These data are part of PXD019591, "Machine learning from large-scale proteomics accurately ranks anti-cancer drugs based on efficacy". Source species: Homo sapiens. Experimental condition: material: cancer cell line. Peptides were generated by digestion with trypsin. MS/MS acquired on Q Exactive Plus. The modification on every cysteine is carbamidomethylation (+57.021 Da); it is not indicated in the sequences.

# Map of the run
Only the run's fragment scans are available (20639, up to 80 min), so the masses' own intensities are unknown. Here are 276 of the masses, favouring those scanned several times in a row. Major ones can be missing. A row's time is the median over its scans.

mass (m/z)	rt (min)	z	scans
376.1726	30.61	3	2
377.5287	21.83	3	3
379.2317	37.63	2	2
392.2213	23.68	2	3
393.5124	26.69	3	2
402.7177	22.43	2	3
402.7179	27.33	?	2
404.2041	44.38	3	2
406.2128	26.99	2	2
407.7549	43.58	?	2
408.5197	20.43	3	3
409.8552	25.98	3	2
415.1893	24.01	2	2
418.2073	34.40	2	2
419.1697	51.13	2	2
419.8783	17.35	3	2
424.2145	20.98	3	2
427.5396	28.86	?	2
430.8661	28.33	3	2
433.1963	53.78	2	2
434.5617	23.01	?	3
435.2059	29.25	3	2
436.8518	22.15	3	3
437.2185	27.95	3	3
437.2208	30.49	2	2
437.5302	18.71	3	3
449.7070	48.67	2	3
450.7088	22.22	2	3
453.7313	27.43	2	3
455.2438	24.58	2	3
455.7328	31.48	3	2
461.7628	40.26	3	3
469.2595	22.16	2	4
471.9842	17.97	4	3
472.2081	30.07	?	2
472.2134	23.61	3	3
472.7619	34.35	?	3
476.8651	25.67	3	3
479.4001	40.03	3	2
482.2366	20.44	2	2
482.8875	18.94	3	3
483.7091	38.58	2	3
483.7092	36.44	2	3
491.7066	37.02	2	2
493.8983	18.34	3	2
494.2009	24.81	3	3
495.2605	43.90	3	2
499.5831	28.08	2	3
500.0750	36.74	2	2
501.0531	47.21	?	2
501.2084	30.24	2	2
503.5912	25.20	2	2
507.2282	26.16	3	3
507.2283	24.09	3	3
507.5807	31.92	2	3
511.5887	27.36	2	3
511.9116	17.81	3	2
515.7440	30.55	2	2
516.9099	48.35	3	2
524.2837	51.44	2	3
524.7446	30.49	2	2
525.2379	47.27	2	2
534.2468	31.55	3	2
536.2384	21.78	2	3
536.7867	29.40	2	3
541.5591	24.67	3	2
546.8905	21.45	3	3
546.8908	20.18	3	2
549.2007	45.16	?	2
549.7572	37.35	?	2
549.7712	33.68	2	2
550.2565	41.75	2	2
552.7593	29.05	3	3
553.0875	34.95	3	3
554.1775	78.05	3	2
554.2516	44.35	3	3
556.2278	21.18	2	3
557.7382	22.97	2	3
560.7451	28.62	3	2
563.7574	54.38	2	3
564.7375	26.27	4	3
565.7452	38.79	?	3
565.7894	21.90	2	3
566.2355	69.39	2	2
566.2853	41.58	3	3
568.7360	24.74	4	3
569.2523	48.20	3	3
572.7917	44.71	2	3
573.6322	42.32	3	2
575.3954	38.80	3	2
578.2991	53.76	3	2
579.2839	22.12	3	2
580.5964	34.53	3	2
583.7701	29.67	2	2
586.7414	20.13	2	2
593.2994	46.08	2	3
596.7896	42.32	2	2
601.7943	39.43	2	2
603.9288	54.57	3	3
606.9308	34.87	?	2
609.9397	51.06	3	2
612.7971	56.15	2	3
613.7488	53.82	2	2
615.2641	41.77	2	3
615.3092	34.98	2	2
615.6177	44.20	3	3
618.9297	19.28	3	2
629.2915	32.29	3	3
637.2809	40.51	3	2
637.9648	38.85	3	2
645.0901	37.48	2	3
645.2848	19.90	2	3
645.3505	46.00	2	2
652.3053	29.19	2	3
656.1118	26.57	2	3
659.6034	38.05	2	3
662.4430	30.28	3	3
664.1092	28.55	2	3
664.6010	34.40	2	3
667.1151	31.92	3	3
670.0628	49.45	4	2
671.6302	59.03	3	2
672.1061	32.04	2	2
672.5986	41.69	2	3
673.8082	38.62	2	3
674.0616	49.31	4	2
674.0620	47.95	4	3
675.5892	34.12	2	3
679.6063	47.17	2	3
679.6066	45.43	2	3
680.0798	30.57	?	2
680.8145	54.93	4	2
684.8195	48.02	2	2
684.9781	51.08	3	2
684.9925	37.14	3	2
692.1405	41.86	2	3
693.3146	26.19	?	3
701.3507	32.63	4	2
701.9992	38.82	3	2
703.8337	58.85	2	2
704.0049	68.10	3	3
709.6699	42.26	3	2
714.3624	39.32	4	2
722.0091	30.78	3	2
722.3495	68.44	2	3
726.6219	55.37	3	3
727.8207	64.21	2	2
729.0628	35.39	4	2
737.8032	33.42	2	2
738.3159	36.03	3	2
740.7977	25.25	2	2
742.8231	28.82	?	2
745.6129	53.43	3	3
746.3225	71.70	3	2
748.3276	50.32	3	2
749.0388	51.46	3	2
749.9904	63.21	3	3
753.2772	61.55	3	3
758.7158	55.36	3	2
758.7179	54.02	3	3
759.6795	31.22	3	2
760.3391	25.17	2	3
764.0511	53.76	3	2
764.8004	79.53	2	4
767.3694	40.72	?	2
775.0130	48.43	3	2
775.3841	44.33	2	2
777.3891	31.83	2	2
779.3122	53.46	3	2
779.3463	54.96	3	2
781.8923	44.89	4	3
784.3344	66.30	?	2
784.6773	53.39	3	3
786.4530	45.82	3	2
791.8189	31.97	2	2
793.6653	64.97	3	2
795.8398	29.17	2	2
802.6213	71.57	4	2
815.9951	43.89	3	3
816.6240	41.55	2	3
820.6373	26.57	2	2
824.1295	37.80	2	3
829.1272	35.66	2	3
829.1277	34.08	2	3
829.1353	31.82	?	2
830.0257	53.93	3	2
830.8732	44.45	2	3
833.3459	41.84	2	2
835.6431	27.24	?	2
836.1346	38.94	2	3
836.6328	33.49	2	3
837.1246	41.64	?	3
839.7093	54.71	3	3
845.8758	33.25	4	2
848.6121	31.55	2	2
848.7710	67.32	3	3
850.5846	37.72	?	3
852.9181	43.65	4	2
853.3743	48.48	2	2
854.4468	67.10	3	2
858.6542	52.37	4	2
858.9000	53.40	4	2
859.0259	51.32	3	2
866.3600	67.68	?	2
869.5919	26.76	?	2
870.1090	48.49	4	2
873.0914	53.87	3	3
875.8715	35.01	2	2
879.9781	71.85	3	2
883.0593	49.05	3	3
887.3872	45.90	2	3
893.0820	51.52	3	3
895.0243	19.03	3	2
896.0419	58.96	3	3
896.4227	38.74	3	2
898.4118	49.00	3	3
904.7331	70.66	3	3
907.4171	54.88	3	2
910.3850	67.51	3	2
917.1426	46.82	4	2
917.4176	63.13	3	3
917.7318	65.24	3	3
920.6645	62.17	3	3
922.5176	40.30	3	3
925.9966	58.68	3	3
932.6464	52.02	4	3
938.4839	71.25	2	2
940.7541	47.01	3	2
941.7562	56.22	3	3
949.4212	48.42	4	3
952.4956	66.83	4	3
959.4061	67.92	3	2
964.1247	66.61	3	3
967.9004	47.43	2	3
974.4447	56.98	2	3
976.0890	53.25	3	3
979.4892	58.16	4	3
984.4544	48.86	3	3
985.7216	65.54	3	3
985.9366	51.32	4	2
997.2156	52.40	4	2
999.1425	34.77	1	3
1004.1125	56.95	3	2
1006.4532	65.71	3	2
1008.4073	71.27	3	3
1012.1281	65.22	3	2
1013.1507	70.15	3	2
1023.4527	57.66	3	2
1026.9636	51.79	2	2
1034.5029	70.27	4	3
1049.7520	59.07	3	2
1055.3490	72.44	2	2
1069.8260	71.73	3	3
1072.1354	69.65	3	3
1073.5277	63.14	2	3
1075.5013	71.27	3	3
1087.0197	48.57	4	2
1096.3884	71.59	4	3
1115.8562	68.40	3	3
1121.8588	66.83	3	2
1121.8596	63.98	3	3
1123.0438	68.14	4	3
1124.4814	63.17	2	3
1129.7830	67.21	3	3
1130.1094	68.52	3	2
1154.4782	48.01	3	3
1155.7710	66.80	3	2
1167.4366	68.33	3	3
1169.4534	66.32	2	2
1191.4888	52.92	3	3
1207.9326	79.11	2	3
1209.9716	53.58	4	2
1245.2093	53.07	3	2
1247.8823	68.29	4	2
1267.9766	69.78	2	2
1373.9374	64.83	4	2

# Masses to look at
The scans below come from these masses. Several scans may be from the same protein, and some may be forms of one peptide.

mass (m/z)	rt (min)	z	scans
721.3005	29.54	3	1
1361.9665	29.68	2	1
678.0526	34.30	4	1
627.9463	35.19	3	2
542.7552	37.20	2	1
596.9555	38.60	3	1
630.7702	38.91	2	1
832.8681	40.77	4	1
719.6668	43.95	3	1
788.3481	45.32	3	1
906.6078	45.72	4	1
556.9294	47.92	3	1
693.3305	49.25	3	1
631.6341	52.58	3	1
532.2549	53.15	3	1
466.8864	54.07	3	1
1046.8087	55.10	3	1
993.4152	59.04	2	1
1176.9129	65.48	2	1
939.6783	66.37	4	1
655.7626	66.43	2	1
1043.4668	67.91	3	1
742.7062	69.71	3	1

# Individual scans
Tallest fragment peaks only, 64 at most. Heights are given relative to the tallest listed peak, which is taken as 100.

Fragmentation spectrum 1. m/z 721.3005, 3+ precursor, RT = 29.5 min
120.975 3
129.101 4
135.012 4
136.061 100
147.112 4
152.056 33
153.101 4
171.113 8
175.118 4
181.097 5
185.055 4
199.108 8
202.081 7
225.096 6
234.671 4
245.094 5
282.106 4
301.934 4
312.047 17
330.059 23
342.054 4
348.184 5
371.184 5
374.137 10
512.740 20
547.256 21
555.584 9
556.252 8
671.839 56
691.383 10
Assignments:
| m/z | ion |
|---|---|
| 129.10 | y1-H2O |
| 147.11 | y1 |
| 185.06 | b2-NH3 |
| 202.08 | b2 |
| 282.11 | b3-NH3 |
| 348.18 | y3 |
| 371.18 | y6++ |
| 512.74 | y9++ |
| 547.26 | y10-H3PO4++ |
Best candidate: SNPTPM[Oxidation]EPTS[Phospho]PGEHQQNSK
Match probability: 0.65
Other possibilities: SNPT[Phospho]PM[Oxidation]EPTSPGEHQQNSK, probability 0.20; SNPTPM[Oxidation]EPT[Phospho]SPGEHQQNSK, probability 0.05
Same sequence; the site is what is uncertain.

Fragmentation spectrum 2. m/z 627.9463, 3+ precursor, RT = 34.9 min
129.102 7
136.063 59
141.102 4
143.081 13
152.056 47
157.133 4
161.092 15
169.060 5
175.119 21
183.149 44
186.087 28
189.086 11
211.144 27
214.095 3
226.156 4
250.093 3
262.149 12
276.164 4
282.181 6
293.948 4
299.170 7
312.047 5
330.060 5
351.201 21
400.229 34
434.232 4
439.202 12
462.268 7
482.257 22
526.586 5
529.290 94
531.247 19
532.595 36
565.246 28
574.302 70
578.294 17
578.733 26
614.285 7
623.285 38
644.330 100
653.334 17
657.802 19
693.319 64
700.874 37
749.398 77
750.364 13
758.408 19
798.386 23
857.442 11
Assignments:
| m/z | ion |
|---|---|
| 161.09 | a2 |
| 175.12 | y1 |
| 189.09 | b2 |
| 282.18 | internal PLA |
| 400.23 | y3 |
| 439.20 | y7++ |
| 482.26 | y9-H3PO4++ |
| 531.25 | y9++ |
| 574.30 | y11-H3PO4++ |
| 614.29 | y11-H2O++ |
| 623.29 | y11++ |
| 657.80 | y12-H3PO4++ |
| 693.32 | y13-H3PO4++ |
| 798.39 | y15-H3PO4++ |
Best candidate: STPLAS[Phospho]PSPSPGRS[Phospho]PQR
Match probability: 0.90
Other possibilities: STPLAS[Phospho]PSPS[Phospho]PGRSPQR, probability 0.05
Same sequence; the site is what is uncertain.

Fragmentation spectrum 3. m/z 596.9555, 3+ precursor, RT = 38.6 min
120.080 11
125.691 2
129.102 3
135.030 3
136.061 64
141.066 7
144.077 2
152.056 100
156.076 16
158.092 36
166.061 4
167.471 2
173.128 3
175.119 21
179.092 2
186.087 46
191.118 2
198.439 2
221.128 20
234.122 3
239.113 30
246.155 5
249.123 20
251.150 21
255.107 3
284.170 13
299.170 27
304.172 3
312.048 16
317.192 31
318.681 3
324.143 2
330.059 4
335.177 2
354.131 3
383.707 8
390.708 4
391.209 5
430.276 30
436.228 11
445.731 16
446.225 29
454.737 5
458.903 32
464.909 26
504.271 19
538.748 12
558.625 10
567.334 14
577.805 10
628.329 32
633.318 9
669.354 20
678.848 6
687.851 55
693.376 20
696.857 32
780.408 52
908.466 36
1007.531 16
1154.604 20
Assignments:
| m/z | ion |
|---|---|
| 120.08 | imm. F |
| 158.09 | a2 |
| 175.12 | y1 |
| 186.09 | b2 |
| 221.13 | internal TF-CO |
| 239.11 | internal HT |
| 246.16 | y2 |
| 249.12 | internal TF |
| 251.15 | internal IH |
| 284.17 | y5++ |
| 299.17 | b3 |
| 317.19 | y3 |
| 318.68 | y6-H3PO4++ |
| 390.71 | y8-H3PO4++ |
| 430.28 | y4 |
| 436.23 | b4 |
| 454.74 | y9-H3PO4++ |
| 504.27 | y10-H3PO4++ |
| 567.33 | y5 |
| 577.81 | y11-H3PO4++ |
| 628.33 | y12-H3PO4++ |
| 687.85 | b13-H3PO4++ |
| 693.38 | y7-H3PO4 |
| 696.86 | y13-H3PO4++ |
| 780.41 | y8-H3PO4 |
| 908.47 | y9-H3PO4 |
| 1007.53 | y10-H3PO4 |
| 1154.60 | y11-H3PO4 |
Best candidate: NAIHTFVQSGS[Phospho]HLAAR
Match probability: 0.90
Other possibilities: NAIHTFVQS[Phospho]GSHLAAR, probability 0.10
Same sequence; the site is what is uncertain.

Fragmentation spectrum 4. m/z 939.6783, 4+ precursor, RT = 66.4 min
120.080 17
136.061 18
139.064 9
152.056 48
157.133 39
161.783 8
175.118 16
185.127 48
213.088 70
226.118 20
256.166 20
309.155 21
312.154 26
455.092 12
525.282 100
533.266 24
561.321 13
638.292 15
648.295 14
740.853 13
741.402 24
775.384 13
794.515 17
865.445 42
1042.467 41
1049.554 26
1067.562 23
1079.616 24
Assignments:
| m/z | ion |
|---|---|
| 120.08 | imm. F |
| 157.13 | a2 |
| 175.12 | y1 |
| 185.13 | b2 |
| 213.09 | internal PD |
| 226.12 | internal PQ |
| 256.17 | b3 |
| 312.15 | internal VPD |
| 525.28 | b10-H2O++ |
| 533.27 | y4 |
| 648.30 | y5 |
| 741.40 | b7 |
| 1049.55 | b10-H2O |
| 1067.56 | b10 |
Best candidate: LAALKDEPQTVPDVPSFGES[Phospho]PPLS[Phospho]PIDM[Oxidation]DTQER
Match probability: 0.40
Other possibilities: LAALKDEPQTVPDVPS[Phospho]FGESPPLS[Phospho]PIDM[Oxidation]DTQER, probability 0.10; LAALKDEPQTVPDVPS[Phospho]FGES[Phospho]PPLSPIDM[Oxidation]DTQER, probability 0.05; none of these, probability 0.45
Same sequence; the site is what is uncertain.

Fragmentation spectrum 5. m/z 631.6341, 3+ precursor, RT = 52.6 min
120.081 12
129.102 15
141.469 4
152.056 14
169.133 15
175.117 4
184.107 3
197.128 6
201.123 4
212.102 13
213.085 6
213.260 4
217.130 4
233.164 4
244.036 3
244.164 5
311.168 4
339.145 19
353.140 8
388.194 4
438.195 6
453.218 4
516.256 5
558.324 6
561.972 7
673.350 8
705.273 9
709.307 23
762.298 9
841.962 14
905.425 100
Assignments:
| m/z | ion |
|---|---|
| 169.13 | internal PV-CO |
| 175.12 | y1 |
| 184.11 | internal PN-CO |
| 197.13 | internal PV |
| 212.10 | internal PN |
| 311.17 | internal PVN |
| 438.20 | b7++ |
| 453.22 | y7++ |
| 705.27 | internal PNY[Phospho]LH |
| 709.31 | y5 |
| 905.43 | y7 |
Best candidate: LGPNY[Phospho]LHIPVNCPYR
Match probability: 0.90

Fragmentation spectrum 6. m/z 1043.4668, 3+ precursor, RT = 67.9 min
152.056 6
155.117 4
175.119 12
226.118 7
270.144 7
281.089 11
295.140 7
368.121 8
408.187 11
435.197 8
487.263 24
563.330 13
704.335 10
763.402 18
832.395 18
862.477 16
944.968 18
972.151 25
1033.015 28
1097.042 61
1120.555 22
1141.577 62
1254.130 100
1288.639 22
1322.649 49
Assignments:
| m/z | ion |
|---|---|
| 175.12 | y1 |
| 226.12 | internal PQ |
| 270.14 | b3-H3PO4 |
| 281.09 | b2 |
| 368.12 | b3 |
| 487.26 | y8-H2O++ |
| 563.33 | y4 |
| 763.40 | y6 |
| 862.48 | y7 |
| 944.97 | y16++ |
| 1033.02 | y18-H2O++ |
| 1097.04 | y19-H2O++ |
| 1120.56 | y9 |
| 1141.58 | y20++ |
| 1254.13 | y22++ |
| 1288.64 | y23-H3PO4++ |
Best candidate: S[Phospho]LSSS[Phospho]PQAQPPRPAELSDEEVAELFQR
Match probability: 0.65
Other possibilities: SLS[Phospho]SS[Phospho]PQAQPPRPAELSDEEVAELFQR, probability 0.15; none of these, probability 0.20
Same sequence; the site is what is uncertain.

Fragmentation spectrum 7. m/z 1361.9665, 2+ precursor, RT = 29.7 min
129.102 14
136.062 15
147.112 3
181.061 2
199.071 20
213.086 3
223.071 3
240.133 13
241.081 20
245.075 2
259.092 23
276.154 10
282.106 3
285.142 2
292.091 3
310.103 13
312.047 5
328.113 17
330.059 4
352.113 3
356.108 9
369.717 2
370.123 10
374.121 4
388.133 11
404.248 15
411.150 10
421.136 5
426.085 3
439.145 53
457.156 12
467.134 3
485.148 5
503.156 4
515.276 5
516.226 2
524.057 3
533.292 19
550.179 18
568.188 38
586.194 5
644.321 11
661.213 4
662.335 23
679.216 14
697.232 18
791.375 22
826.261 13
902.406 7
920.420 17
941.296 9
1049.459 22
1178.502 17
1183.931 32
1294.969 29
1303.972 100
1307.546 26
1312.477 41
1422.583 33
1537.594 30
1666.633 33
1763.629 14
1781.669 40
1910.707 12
Assignments:
| m/z | ion |
|---|---|
| 129.10 | y1-H2O |
| 147.11 | y1 |
| 241.08 | b2-H2O |
| 245.08 | internal ED |
| 259.09 | b2 |
| 276.15 | y2 |
| 328.11 | b3-H3PO4 |
| 356.11 | internal EED-H2O |
| 370.12 | internal EEE-H2O |
| 374.12 | internal EED |
| 388.13 | internal EEE |
| 404.25 | y3 |
| 426.09 | b3 |
| 457.16 | b4-H3PO4 |
| 515.28 | y4-H2O |
| 516.23 | internal EEEK |
| 533.29 | y4 |
| 586.19 | b5-H3PO4 |
| 644.32 | y5-H2O |
| 662.34 | y5 |
| 791.38 | y6 |
| 902.41 | y7-H2O |
| 920.42 | y7 |
| 1049.46 | y8 |
| 1178.50 | y9 |
| 1183.93 | y19-H3PO4++ |
| 1307.55 | y10 |
| 1422.58 | y11 |
| 1537.59 | y12 |
| 1666.63 | y13 |
| 1781.67 | y14 |
| 1910.71 | y15 |
Best candidate: EES[Phospho]EEEEDEDDEEEEEEEKEK
Match probability: 0.99

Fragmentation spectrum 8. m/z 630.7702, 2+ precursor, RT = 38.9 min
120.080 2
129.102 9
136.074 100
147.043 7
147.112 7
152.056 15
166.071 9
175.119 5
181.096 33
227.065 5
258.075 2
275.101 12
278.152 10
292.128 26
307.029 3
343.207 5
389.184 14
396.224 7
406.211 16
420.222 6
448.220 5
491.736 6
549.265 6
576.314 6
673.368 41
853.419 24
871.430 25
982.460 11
Assignments:
| m/z | ion |
|---|---|
| 129.10 | y1-H2O |
| 136.07 | imm. Y |
| 147.11 | y1 |
| 275.10 | b2-NH3 |
| 278.15 | y2 |
| 292.13 | b2 |
| 389.18 | y3-NH3 |
| 396.22 | internal PGIQ |
| 406.21 | y3 |
| 576.31 | y5 |
| 673.37 | y6 |
| 871.43 | y8-H3PO4 |
Best candidate: YQES[Phospho]PGIQMK
Match probability: 0.99

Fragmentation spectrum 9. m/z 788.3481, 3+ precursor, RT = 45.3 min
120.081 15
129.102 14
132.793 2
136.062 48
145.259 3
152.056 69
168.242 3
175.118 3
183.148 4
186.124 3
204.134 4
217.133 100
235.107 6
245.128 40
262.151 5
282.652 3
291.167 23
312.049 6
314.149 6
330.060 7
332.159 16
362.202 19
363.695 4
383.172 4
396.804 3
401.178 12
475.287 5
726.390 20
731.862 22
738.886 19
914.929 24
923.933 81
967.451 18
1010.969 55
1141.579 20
Assignments:
| m/z | ion |
|---|---|
| 120.08 | imm. F |
| 129.10 | y1-H2O |
| 186.12 | y2-H2O |
| 204.13 | y2 |
| 217.13 | a2 |
| 235.11 | internal FS |
| 245.13 | b2 |
| 291.17 | y3 |
| 314.15 | b3-H2O |
| 332.16 | b3 |
| 362.20 | y4 |
| 363.70 | y7++ |
| 401.18 | b4-H2O |
| 475.29 | y5 |
| 726.39 | y7 |
| 731.86 | y14++ |
| 923.93 | y18-H3PO4++ |
| 967.45 | y19-H3PO4++ |
| 1010.97 | y20-H3PO4++ |
| 1141.58 | y11 |
Best candidate: PFSSPSMS[Phospho]PSHGMNIHNLASGK
Match probability: 0.70
Other possibilities: PFSSPS[Phospho]MSPSHGMNIHNLASGK, probability 0.15; none of these, probability 0.15
Same sequence; the site is what is uncertain.

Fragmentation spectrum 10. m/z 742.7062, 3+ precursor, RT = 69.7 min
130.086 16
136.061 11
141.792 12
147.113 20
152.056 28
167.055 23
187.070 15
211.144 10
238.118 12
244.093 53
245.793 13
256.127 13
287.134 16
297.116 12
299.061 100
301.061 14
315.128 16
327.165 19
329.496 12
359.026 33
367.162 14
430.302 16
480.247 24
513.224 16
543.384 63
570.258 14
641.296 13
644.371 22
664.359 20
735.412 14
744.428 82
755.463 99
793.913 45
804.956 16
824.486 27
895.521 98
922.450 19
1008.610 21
Assignments:
| m/z | ion |
|---|---|
| 130.09 | y1-NH3 |
| 147.11 | y1 |
| 187.07 | b2 |
| 238.12 | internal APS-H2O |
| 244.09 | b3 |
| 256.13 | internal APS |
| 287.13 | a4 |
| 297.12 | b4-H2O |
| 315.13 | b4 |
| 327.17 | internal APSA |
| 367.16 | internal PPDG |
| 430.30 | y4 |
| 480.25 | internal PPDGL |
| 543.38 | y5 |
| 570.26 | b7 |
| 641.30 | b8 |
| 744.43 | y15-H3PO4++ |
| 755.46 | y7 |
| 824.49 | y8-H3PO4 |
| 895.52 | y9-H3PO4 |
| 922.45 | y8 |
| 1008.61 | y10-H3PO4 |
Best candidate: ADGAPSAAPPDGLLAS[Phospho]PDLGLLK
Match probability: 0.99

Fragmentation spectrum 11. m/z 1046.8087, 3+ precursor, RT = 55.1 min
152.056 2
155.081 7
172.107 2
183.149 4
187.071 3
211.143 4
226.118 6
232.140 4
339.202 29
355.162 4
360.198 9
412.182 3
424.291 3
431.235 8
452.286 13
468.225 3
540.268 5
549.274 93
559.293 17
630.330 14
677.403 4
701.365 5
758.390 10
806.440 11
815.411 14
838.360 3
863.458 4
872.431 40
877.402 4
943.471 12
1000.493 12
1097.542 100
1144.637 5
Assignments:
| m/z | ion |
|---|---|
| 155.08 | internal PG |
| 183.15 | a2 |
| 187.07 | internal EG |
| 211.14 | b2 |
| 226.12 | internal PGA |
| 232.14 | y2 |
| 339.20 | b3 |
| 355.16 | internal PGAE |
| 360.20 | y4 |
| 412.18 | internal PGAEG |
| 424.29 | a4 |
| 431.24 | y5 |
| 452.29 | b4 |
| 549.27 | y15++ |
| 559.29 | y7 |
| 630.33 | y8 |
| 677.40 | b7 |
| 701.37 | y9 |
| 758.39 | y10 |
| 806.44 | b8 |
| 815.41 | y11 |
| 863.46 | b9 |
| 872.43 | y12 |
| 943.47 | y13 |
| 1000.49 | y14 |
| 1097.54 | y15 |
| 1144.64 | b12 |
Best candidate: PLQLPGAEGPAIS[Phospho]DGEEGGGEPGAGGGAAGAAGAGR
Match probability: 0.99

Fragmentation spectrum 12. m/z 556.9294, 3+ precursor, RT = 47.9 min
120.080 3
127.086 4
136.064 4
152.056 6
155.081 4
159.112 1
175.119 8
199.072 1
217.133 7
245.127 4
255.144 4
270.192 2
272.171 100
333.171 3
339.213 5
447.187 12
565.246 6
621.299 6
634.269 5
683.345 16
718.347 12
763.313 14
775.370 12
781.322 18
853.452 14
Assignments:
| m/z | ion |
|---|---|
| 120.08 | imm. F |
| 127.09 | b2-NH3++ |
| 155.08 | internal GP |
| 175.12 | y1 |
| 217.13 | internal PF-CO |
| 245.13 | internal PF |
| 255.14 | y2-NH3 |
| 270.19 | b2 |
| 272.17 | y2 |
| 339.21 | b3-H3PO4 |
| 447.19 | internal PFSD |
| 565.25 | b5 |
| 621.30 | y5 |
| 634.27 | b6-H2O |
| 683.35 | b7-H3PO4 |
| 718.35 | y6 |
| 763.31 | b7-H2O |
| 775.37 | y7 |
| 781.32 | b7 |
| 853.45 | b9-H3PO4 |
Best candidate: RIS[Phospho]GASELGPFSDPR
Match probability: 0.99

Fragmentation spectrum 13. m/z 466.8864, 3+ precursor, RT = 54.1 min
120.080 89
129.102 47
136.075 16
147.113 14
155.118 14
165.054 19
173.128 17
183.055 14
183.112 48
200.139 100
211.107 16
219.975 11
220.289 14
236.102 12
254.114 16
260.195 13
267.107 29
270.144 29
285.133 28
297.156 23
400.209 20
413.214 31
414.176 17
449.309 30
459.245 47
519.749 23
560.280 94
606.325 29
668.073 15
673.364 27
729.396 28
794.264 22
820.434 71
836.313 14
Assignments:
| m/z | ion |
|---|---|
| 120.08 | imm. F |
| 129.10 | y1-H2O |
| 147.11 | y1 |
| 200.14 | a2 |
| 211.11 | b2-NH3 |
| 267.11 | internal HE |
| 285.13 | internal FH |
| 297.16 | b3-H3PO4 |
| 413.21 | y3 |
| 414.18 | internal FHE |
| 459.25 | y7++ |
| 560.28 | y4 |
| 673.36 | y5 |
| 820.43 | y6 |
Best candidate: NLS[Phospho]SPFIFHEK
Match probability: 0.70
Other possibilities: NLSS[Phospho]PFIFHEK, probability 0.30
Same sequence; the site is what is uncertain.

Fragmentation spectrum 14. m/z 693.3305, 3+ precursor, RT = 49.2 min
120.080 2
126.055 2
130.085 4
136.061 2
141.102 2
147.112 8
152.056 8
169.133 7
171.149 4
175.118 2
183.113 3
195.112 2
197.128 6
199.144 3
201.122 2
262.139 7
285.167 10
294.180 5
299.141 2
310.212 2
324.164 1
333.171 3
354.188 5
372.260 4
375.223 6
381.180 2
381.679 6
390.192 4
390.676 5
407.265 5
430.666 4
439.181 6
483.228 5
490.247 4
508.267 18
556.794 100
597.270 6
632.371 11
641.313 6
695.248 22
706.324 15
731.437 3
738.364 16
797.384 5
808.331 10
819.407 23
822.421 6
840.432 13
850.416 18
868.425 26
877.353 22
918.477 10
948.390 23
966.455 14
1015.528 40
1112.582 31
Assignments:
| m/z | ion |
|---|---|
| 130.09 | y1-NH3 |
| 147.11 | y1 |
| 169.13 | internal PV-CO |
| 183.11 | internal IS-H2O |
| 195.11 | internal PP |
| 197.13 | internal PV |
| 201.12 | internal IS |
| 262.14 | y2 |
| 285.17 | b2 |
| 294.18 | internal PPV |
| 299.14 | b5-H3PO4++ |
| 310.21 | internal PVL |
| 354.19 | b3-H3PO4 |
| 375.22 | y3 |
| 407.27 | internal PPVL |
| 439.18 | b7-H2O++ |
| 483.23 | b4-H3PO4 |
| 490.25 | y4 |
| 508.27 | y9++ |
| 556.79 | y10++ |
| 597.27 | b5-H3PO4 |
| 641.31 | internal PVLSED |
| 695.25 | b5 |
| 706.32 | y6 |
| 797.38 | b7-H3PO4 |
| 808.33 | b6 |
| 819.41 | y7 |
| 868.43 | b8-H3PO4 |
| 877.35 | b7-H2O |
| 918.48 | y8 |
| 948.39 | b8-H2O |
| 1015.53 | y9 |
| 1112.58 | y10 |
Best candidate: RQS[Phospho]ENISAPPVLSEDIDK
Match probability: 0.99

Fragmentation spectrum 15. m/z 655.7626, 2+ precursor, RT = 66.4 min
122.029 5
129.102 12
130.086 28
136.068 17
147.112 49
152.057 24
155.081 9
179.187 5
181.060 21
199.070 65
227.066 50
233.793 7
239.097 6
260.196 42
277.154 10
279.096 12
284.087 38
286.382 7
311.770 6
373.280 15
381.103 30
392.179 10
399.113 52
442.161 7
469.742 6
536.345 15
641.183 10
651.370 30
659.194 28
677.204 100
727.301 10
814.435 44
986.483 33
Assignments:
| m/z | ion |
|---|---|
| 129.10 | y1-H2O |
| 130.09 | y1-NH3 |
| 147.11 | y1 |
| 227.07 | b2-H3PO4 |
| 260.20 | y2 |
| 277.15 | internal YL |
| 279.10 | internal DY |
| 284.09 | b3-H3PO4 |
| 373.28 | y3 |
| 392.18 | internal DYL |
| 399.11 | b4-H3PO4 |
| 442.16 | internal YDY |
| 536.35 | y4 |
| 651.37 | y5 |
| 677.20 | b6-H3PO4 |
| 814.44 | y6 |
| 986.48 | y8 |
Best candidate: [Acetyl]-S[Phospho]DGDYDYLIK
Match probability: 0.99

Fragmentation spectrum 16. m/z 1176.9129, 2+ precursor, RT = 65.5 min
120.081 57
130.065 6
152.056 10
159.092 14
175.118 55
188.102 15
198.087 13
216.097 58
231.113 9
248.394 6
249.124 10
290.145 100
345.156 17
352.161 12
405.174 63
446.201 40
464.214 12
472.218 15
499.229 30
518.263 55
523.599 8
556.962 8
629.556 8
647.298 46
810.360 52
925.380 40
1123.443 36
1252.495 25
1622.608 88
Assignments:
| m/z | ion |
|---|---|
| 120.08 | imm. F |
| 159.09 | imm. W |
| 175.12 | y1 |
| 188.10 | a2 |
| 198.09 | b2-H2O |
| 216.10 | b2 |
| 231.11 | internal TF-H2O |
| 249.12 | internal TF |
| 290.15 | y2 |
| 345.16 | b3-H2O |
| 405.17 | y3 |
| 446.20 | b4-H2O |
| 464.21 | b4 |
| 518.26 | y4 |
| 647.30 | y5 |
| 810.36 | y6 |
| 925.38 | y7 |
| 1123.44 | y9-H3PO4 |
| 1252.50 | y10-H3PO4 |
Best candidate: NTFTAWS[Phospho]DEES[Phospho]DYEIDDR
Match probability: 0.95

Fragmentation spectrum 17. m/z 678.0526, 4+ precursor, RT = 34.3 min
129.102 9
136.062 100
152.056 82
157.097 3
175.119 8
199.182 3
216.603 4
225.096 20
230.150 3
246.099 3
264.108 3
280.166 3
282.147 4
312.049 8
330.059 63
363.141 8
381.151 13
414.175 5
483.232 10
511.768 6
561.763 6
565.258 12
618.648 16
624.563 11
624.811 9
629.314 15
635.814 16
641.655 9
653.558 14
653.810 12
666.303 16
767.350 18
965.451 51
Assignments:
| m/z | ion |
|---|---|
| 175.12 | y1 |
| 225.10 | b2 |
| 381.15 | b4-H3PO4 |
| 483.23 | y9++ |
| 565.26 | y5 |
| 618.65 | y18+++ |
| 653.56 | precursor-H3PO4++++ |
| 653.81 | precursor-H3PO4++++ 13C |
| 666.30 | y6 |
| 767.35 | y7 |
| 965.45 | y9 |
Best candidate: HSSS[Phospho]PLS[Phospho]PGGPTHLTKPTTTSSSER
Match probability: 0.45
Other possibilities: HSS[Phospho]SPLS[Phospho]PGGPTHLTKPTTTSSSER, probability 0.15; HSSS[Phospho]PLSPGGPT[Phospho]HLTKPTTTSSSER, probability 0.05; HSSS[Phospho]PLSPGGPTHLT[Phospho]KPTTTSSSER, probability 0.05; none of these, probability 0.30
Same sequence; the site is what is uncertain.

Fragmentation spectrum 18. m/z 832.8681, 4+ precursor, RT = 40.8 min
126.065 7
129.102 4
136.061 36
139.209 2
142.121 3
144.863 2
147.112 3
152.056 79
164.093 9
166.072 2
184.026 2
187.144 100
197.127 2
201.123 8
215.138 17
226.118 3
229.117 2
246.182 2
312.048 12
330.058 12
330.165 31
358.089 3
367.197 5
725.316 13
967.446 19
Assignments: -
Best candidate: none found

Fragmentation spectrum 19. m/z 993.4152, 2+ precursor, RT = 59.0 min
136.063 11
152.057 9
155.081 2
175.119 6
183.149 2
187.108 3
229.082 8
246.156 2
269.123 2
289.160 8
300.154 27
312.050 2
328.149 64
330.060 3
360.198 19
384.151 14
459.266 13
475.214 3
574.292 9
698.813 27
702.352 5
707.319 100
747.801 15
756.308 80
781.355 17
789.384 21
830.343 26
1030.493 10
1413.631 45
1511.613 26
Assignments:
| m/z | ion |
|---|---|
| 155.08 | internal PG |
| 175.12 | y1 |
| 229.08 | b2 |
| 269.12 | internal PGN |
| 289.16 | y2 |
| 300.15 | a3 |
| 328.15 | b3 |
| 360.20 | y3 |
| 384.15 | internal PGND |
| 459.27 | y4 |
| 475.21 | b4 |
| 574.29 | y5 |
| 702.35 | y6 |
| 707.32 | y14-H3PO4++ |
| 747.80 | y14-NH3++ |
| 756.31 | y14++ |
| 789.38 | y7 |
| 1030.49 | y10-H3PO4 |
| 1413.63 | y14-H3PO4 |
| 1511.61 | y14 |
Best candidate: [Acetyl]-ADVFPGNDS[Phospho]TASQDVANR
Match probability: 0.75
Other possibilities: [Acetyl]-ADVFPGNDST[Phospho]ASQDVANR, probability 0.20
Same sequence; the site is what is uncertain.

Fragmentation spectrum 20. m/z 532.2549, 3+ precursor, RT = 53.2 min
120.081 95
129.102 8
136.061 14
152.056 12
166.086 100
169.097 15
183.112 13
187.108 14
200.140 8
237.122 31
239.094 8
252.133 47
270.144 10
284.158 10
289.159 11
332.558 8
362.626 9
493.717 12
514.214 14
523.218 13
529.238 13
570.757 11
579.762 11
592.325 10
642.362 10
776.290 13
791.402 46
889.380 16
Assignments:
| m/z | ion |
|---|---|
| 120.08 | imm. F |
| 166.09 | y1 |
| 169.10 | internal PA |
| 237.12 | y2 |
| 252.13 | internal PAT-H2O |
| 270.14 | internal PAT |
| 493.72 | b8++ |
| 529.24 | b9++ |
| 570.76 | b10-H2O++ |
| 579.76 | b10++ |
| 776.29 | b6 |
| 791.40 | b7-H3PO4 |
| 889.38 | b7 |
Best candidate: HKS[Phospho]DVEIPATVTAF
Match probability: 0.99

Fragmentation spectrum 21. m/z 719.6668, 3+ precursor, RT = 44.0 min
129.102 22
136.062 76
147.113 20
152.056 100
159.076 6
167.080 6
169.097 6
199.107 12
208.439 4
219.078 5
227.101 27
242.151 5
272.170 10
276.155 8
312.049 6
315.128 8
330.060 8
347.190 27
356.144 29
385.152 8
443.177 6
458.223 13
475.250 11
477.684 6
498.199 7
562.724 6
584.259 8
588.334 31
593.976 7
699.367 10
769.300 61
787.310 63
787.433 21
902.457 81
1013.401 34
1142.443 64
Assignments:
| m/z | ion |
|---|---|
| 129.10 | y1-H2O |
| 147.11 | y1 |
| 199.11 | internal PE-CO |
| 227.10 | internal PE |
| 242.15 | internal QL |
| 276.16 | y2 |
| 315.13 | internal DAQ |
| 347.19 | y3 |
| 356.14 | internal PEE |
| 385.15 | b6-H2O++ |
| 443.18 | internal SPEE |
| 458.22 | y4-NH3 |
| 475.25 | y4 |
| 498.20 | b8-H2O++ |
| 562.72 | b9-H2O++ |
| 584.26 | internal PEEID |
| 588.33 | y5 |
| 699.37 | y6-NH3 |
| 769.30 | b6-H2O |
| 787.31 | b6 |
| 787.43 | y7 |
| 902.46 | y8 |
| 1013.40 | b8 |
| 1142.44 | b9 |
Best candidate: ARQY[Phospho]TSPEEIDAQLQAEK
Match probability: 0.98

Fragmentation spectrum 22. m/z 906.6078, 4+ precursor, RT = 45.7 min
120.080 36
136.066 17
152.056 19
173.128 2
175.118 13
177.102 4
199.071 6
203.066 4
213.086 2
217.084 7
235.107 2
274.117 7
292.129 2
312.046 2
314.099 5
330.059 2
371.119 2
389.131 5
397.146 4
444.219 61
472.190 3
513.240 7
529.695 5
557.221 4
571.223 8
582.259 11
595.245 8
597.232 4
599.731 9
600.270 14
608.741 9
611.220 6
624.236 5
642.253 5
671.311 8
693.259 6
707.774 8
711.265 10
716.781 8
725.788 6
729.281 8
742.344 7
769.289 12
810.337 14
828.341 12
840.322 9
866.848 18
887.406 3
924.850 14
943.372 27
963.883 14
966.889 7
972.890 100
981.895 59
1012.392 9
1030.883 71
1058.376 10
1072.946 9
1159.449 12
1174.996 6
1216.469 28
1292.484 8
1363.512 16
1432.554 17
Assignments:
| m/z | ion |
|---|---|
| 120.08 | imm. F |
| 175.12 | y1 |
| 203.07 | b2 |
| 213.09 | internal PD |
| 235.11 | internal FS |
| 274.12 | internal GFS-H2O |
| 292.13 | internal GFS |
| 389.13 | internal DSEG |
| 397.15 | b4 |
| 444.22 | y4 |
| 472.19 | b10++ |
| 513.24 | y5-H3PO4 |
| 571.22 | b12-H2O++ |
| 595.25 | internal PDTGSH |
| 599.73 | b13-H2O++ |
| 600.27 | y6-H3PO4 |
| 608.74 | b13++ |
| 611.22 | y5 |
| 624.24 | b7-H2O |
| 642.25 | b7 |
| 671.31 | y7-H3PO4 |
| 711.27 | b8-H2O |
| 716.78 | b15-H2O++ |
| 725.79 | b15++ |
| 729.28 | b8 |
| 742.34 | y8-H3PO4 |
| 769.29 | y7 |
| 810.34 | b9-H2O |
| 828.34 | b9 |
| 840.32 | y8 |
| 924.85 | y17++ |
| 943.37 | b10 |
| 981.90 | y19-H3PO4++ |
| 1012.39 | b11-H2O |
| 1030.88 | y19++ |
| 1159.45 | b12 |
| 1216.47 | b13 |
| 1432.55 | b15-H2O |
Best candidate: DSGHGSTSVDSEGFSIPDTGSHCSSEYAASS[Phospho]PGDR
Match probability: 0.98

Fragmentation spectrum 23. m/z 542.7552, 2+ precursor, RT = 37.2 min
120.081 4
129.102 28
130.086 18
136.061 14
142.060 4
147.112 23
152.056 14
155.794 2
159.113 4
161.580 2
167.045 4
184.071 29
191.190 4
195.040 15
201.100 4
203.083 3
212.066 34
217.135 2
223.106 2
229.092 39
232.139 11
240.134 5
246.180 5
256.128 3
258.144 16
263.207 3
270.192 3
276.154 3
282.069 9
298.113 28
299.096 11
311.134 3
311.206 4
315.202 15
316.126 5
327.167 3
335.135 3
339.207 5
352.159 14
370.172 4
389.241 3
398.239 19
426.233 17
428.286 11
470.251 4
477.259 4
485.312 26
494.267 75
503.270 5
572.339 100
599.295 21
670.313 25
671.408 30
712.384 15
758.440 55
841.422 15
Assignments:
| m/z | ion |
|---|---|
| 129.10 | y1-H2O |
| 130.09 | y1-NH3 |
| 147.11 | y1 |
| 201.10 | a2 |
| 212.07 | b2-NH3 |
| 229.09 | b2 |
| 240.13 | internal SGL-H2O |
| 246.18 | y2 |
| 258.14 | internal SGL |
| 298.11 | b3-H2O |
| 299.10 | b3-NH3 |
| 315.20 | y3-H3PO4 |
| 316.13 | b3 |
| 428.29 | y4-H3PO4 |
| 572.34 | y6-H3PO4 |
| 670.31 | y6 |
| 671.41 | y7-H3PO4 |
| 758.44 | y8-H3PO4 |
Best candidate: NNSVSGLS[Phospho]VK
Match probability: 0.98

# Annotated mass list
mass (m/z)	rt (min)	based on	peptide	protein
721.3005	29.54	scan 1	SNPTPM[Oxidation]EPTS[Phospho]PGEHQQNSK (site uncertain)	FAM193A
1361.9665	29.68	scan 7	EES[Phospho]EEEEDEDDEEEEEEEKEK	DEK
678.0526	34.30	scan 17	HSSS[Phospho]PLS[Phospho]PGGPTHLTKPTTTSSSER (only a guess)	NCOR2, if the peptide is right
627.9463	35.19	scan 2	STPLAS[Phospho]PSPSPGRS[Phospho]PQR (site uncertain)	AHCTF1
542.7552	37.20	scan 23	NNSVSGLS[Phospho]VK	DDX20
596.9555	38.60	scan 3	NAIHTFVQSGS[Phospho]HLAAR (site uncertain)	CAT
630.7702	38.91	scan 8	YQES[Phospho]PGIQMK	DDX20
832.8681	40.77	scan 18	unknown	-
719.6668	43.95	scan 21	ARQY[Phospho]TSPEEIDAQLQAEK	PDAP1
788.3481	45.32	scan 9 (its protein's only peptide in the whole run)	PFSSPSMS[Phospho]PSHGMNIHNLASGK (site uncertain)	RANBP9 (rests on one peptide)
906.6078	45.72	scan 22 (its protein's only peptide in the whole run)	DSGHGSTSVDSEGFSIPDTGSHCSSEYAASS[Phospho]PGDR	PMS2 (rests on one peptide)
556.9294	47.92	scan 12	RIS[Phospho]GASELGPFSDPR	RUNX2
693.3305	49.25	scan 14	RQS[Phospho]ENISAPPVLSEDIDK	DMXL2
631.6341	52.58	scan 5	LGPNY[Phospho]LHIPVNCPYR	CAT
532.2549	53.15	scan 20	HKS[Phospho]DVEIPATVTAF	ADD3
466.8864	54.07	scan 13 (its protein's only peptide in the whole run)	NLS[Phospho]SPFIFHEK (site uncertain)	SLC7A2 (rests on one peptide)
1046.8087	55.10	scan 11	PLQLPGAEGPAIS[Phospho]DGEEGGGEPGAGGGAAGAAGAGR	LARP1
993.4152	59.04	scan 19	[Acetyl]-ADVFPGNDS[Phospho]TASQDVANR (site uncertain)	PRKCA
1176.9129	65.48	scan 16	NTFTAWS[Phospho]DEES[Phospho]DYEIDDR	LARP1
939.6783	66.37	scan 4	LAALKDEPQTVPDVPSFGES[Phospho]PPLS[Phospho]PIDM[Oxidation]DTQER (only a guess)	JUND, if the peptide is right
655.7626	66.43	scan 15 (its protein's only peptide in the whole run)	[Acetyl]-S[Phospho]DGDYDYLIK	RAB27A (rests on one peptide)
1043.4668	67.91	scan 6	S[Phospho]LSSS[Phospho]PQAQPPRPAELSDEEVAELFQR (uncertain)	GRIPAP1, if the peptide is right
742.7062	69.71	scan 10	ADGAPSAAPPDGLLAS[Phospho]PDLGLLK	JUND

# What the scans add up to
- Scans 3 and 5: 2 peptides of Catalase (CAT, P04040). These scans cover residues 366-380 and 507-522 of its 527 residues.
- Scans 8 and 23: 2 peptides of Probable ATP-dependent RNA helicase DDX20 (DDX20, Q9UHI6). These scans cover residues 498-507 and 711-720 of its 824 residues.
- Scans 11 and 16: 2 peptides of La-related protein 1 (LARP1, Q6PKG0). These scans cover residues 78-113 and 621-638 of its 1096 residues.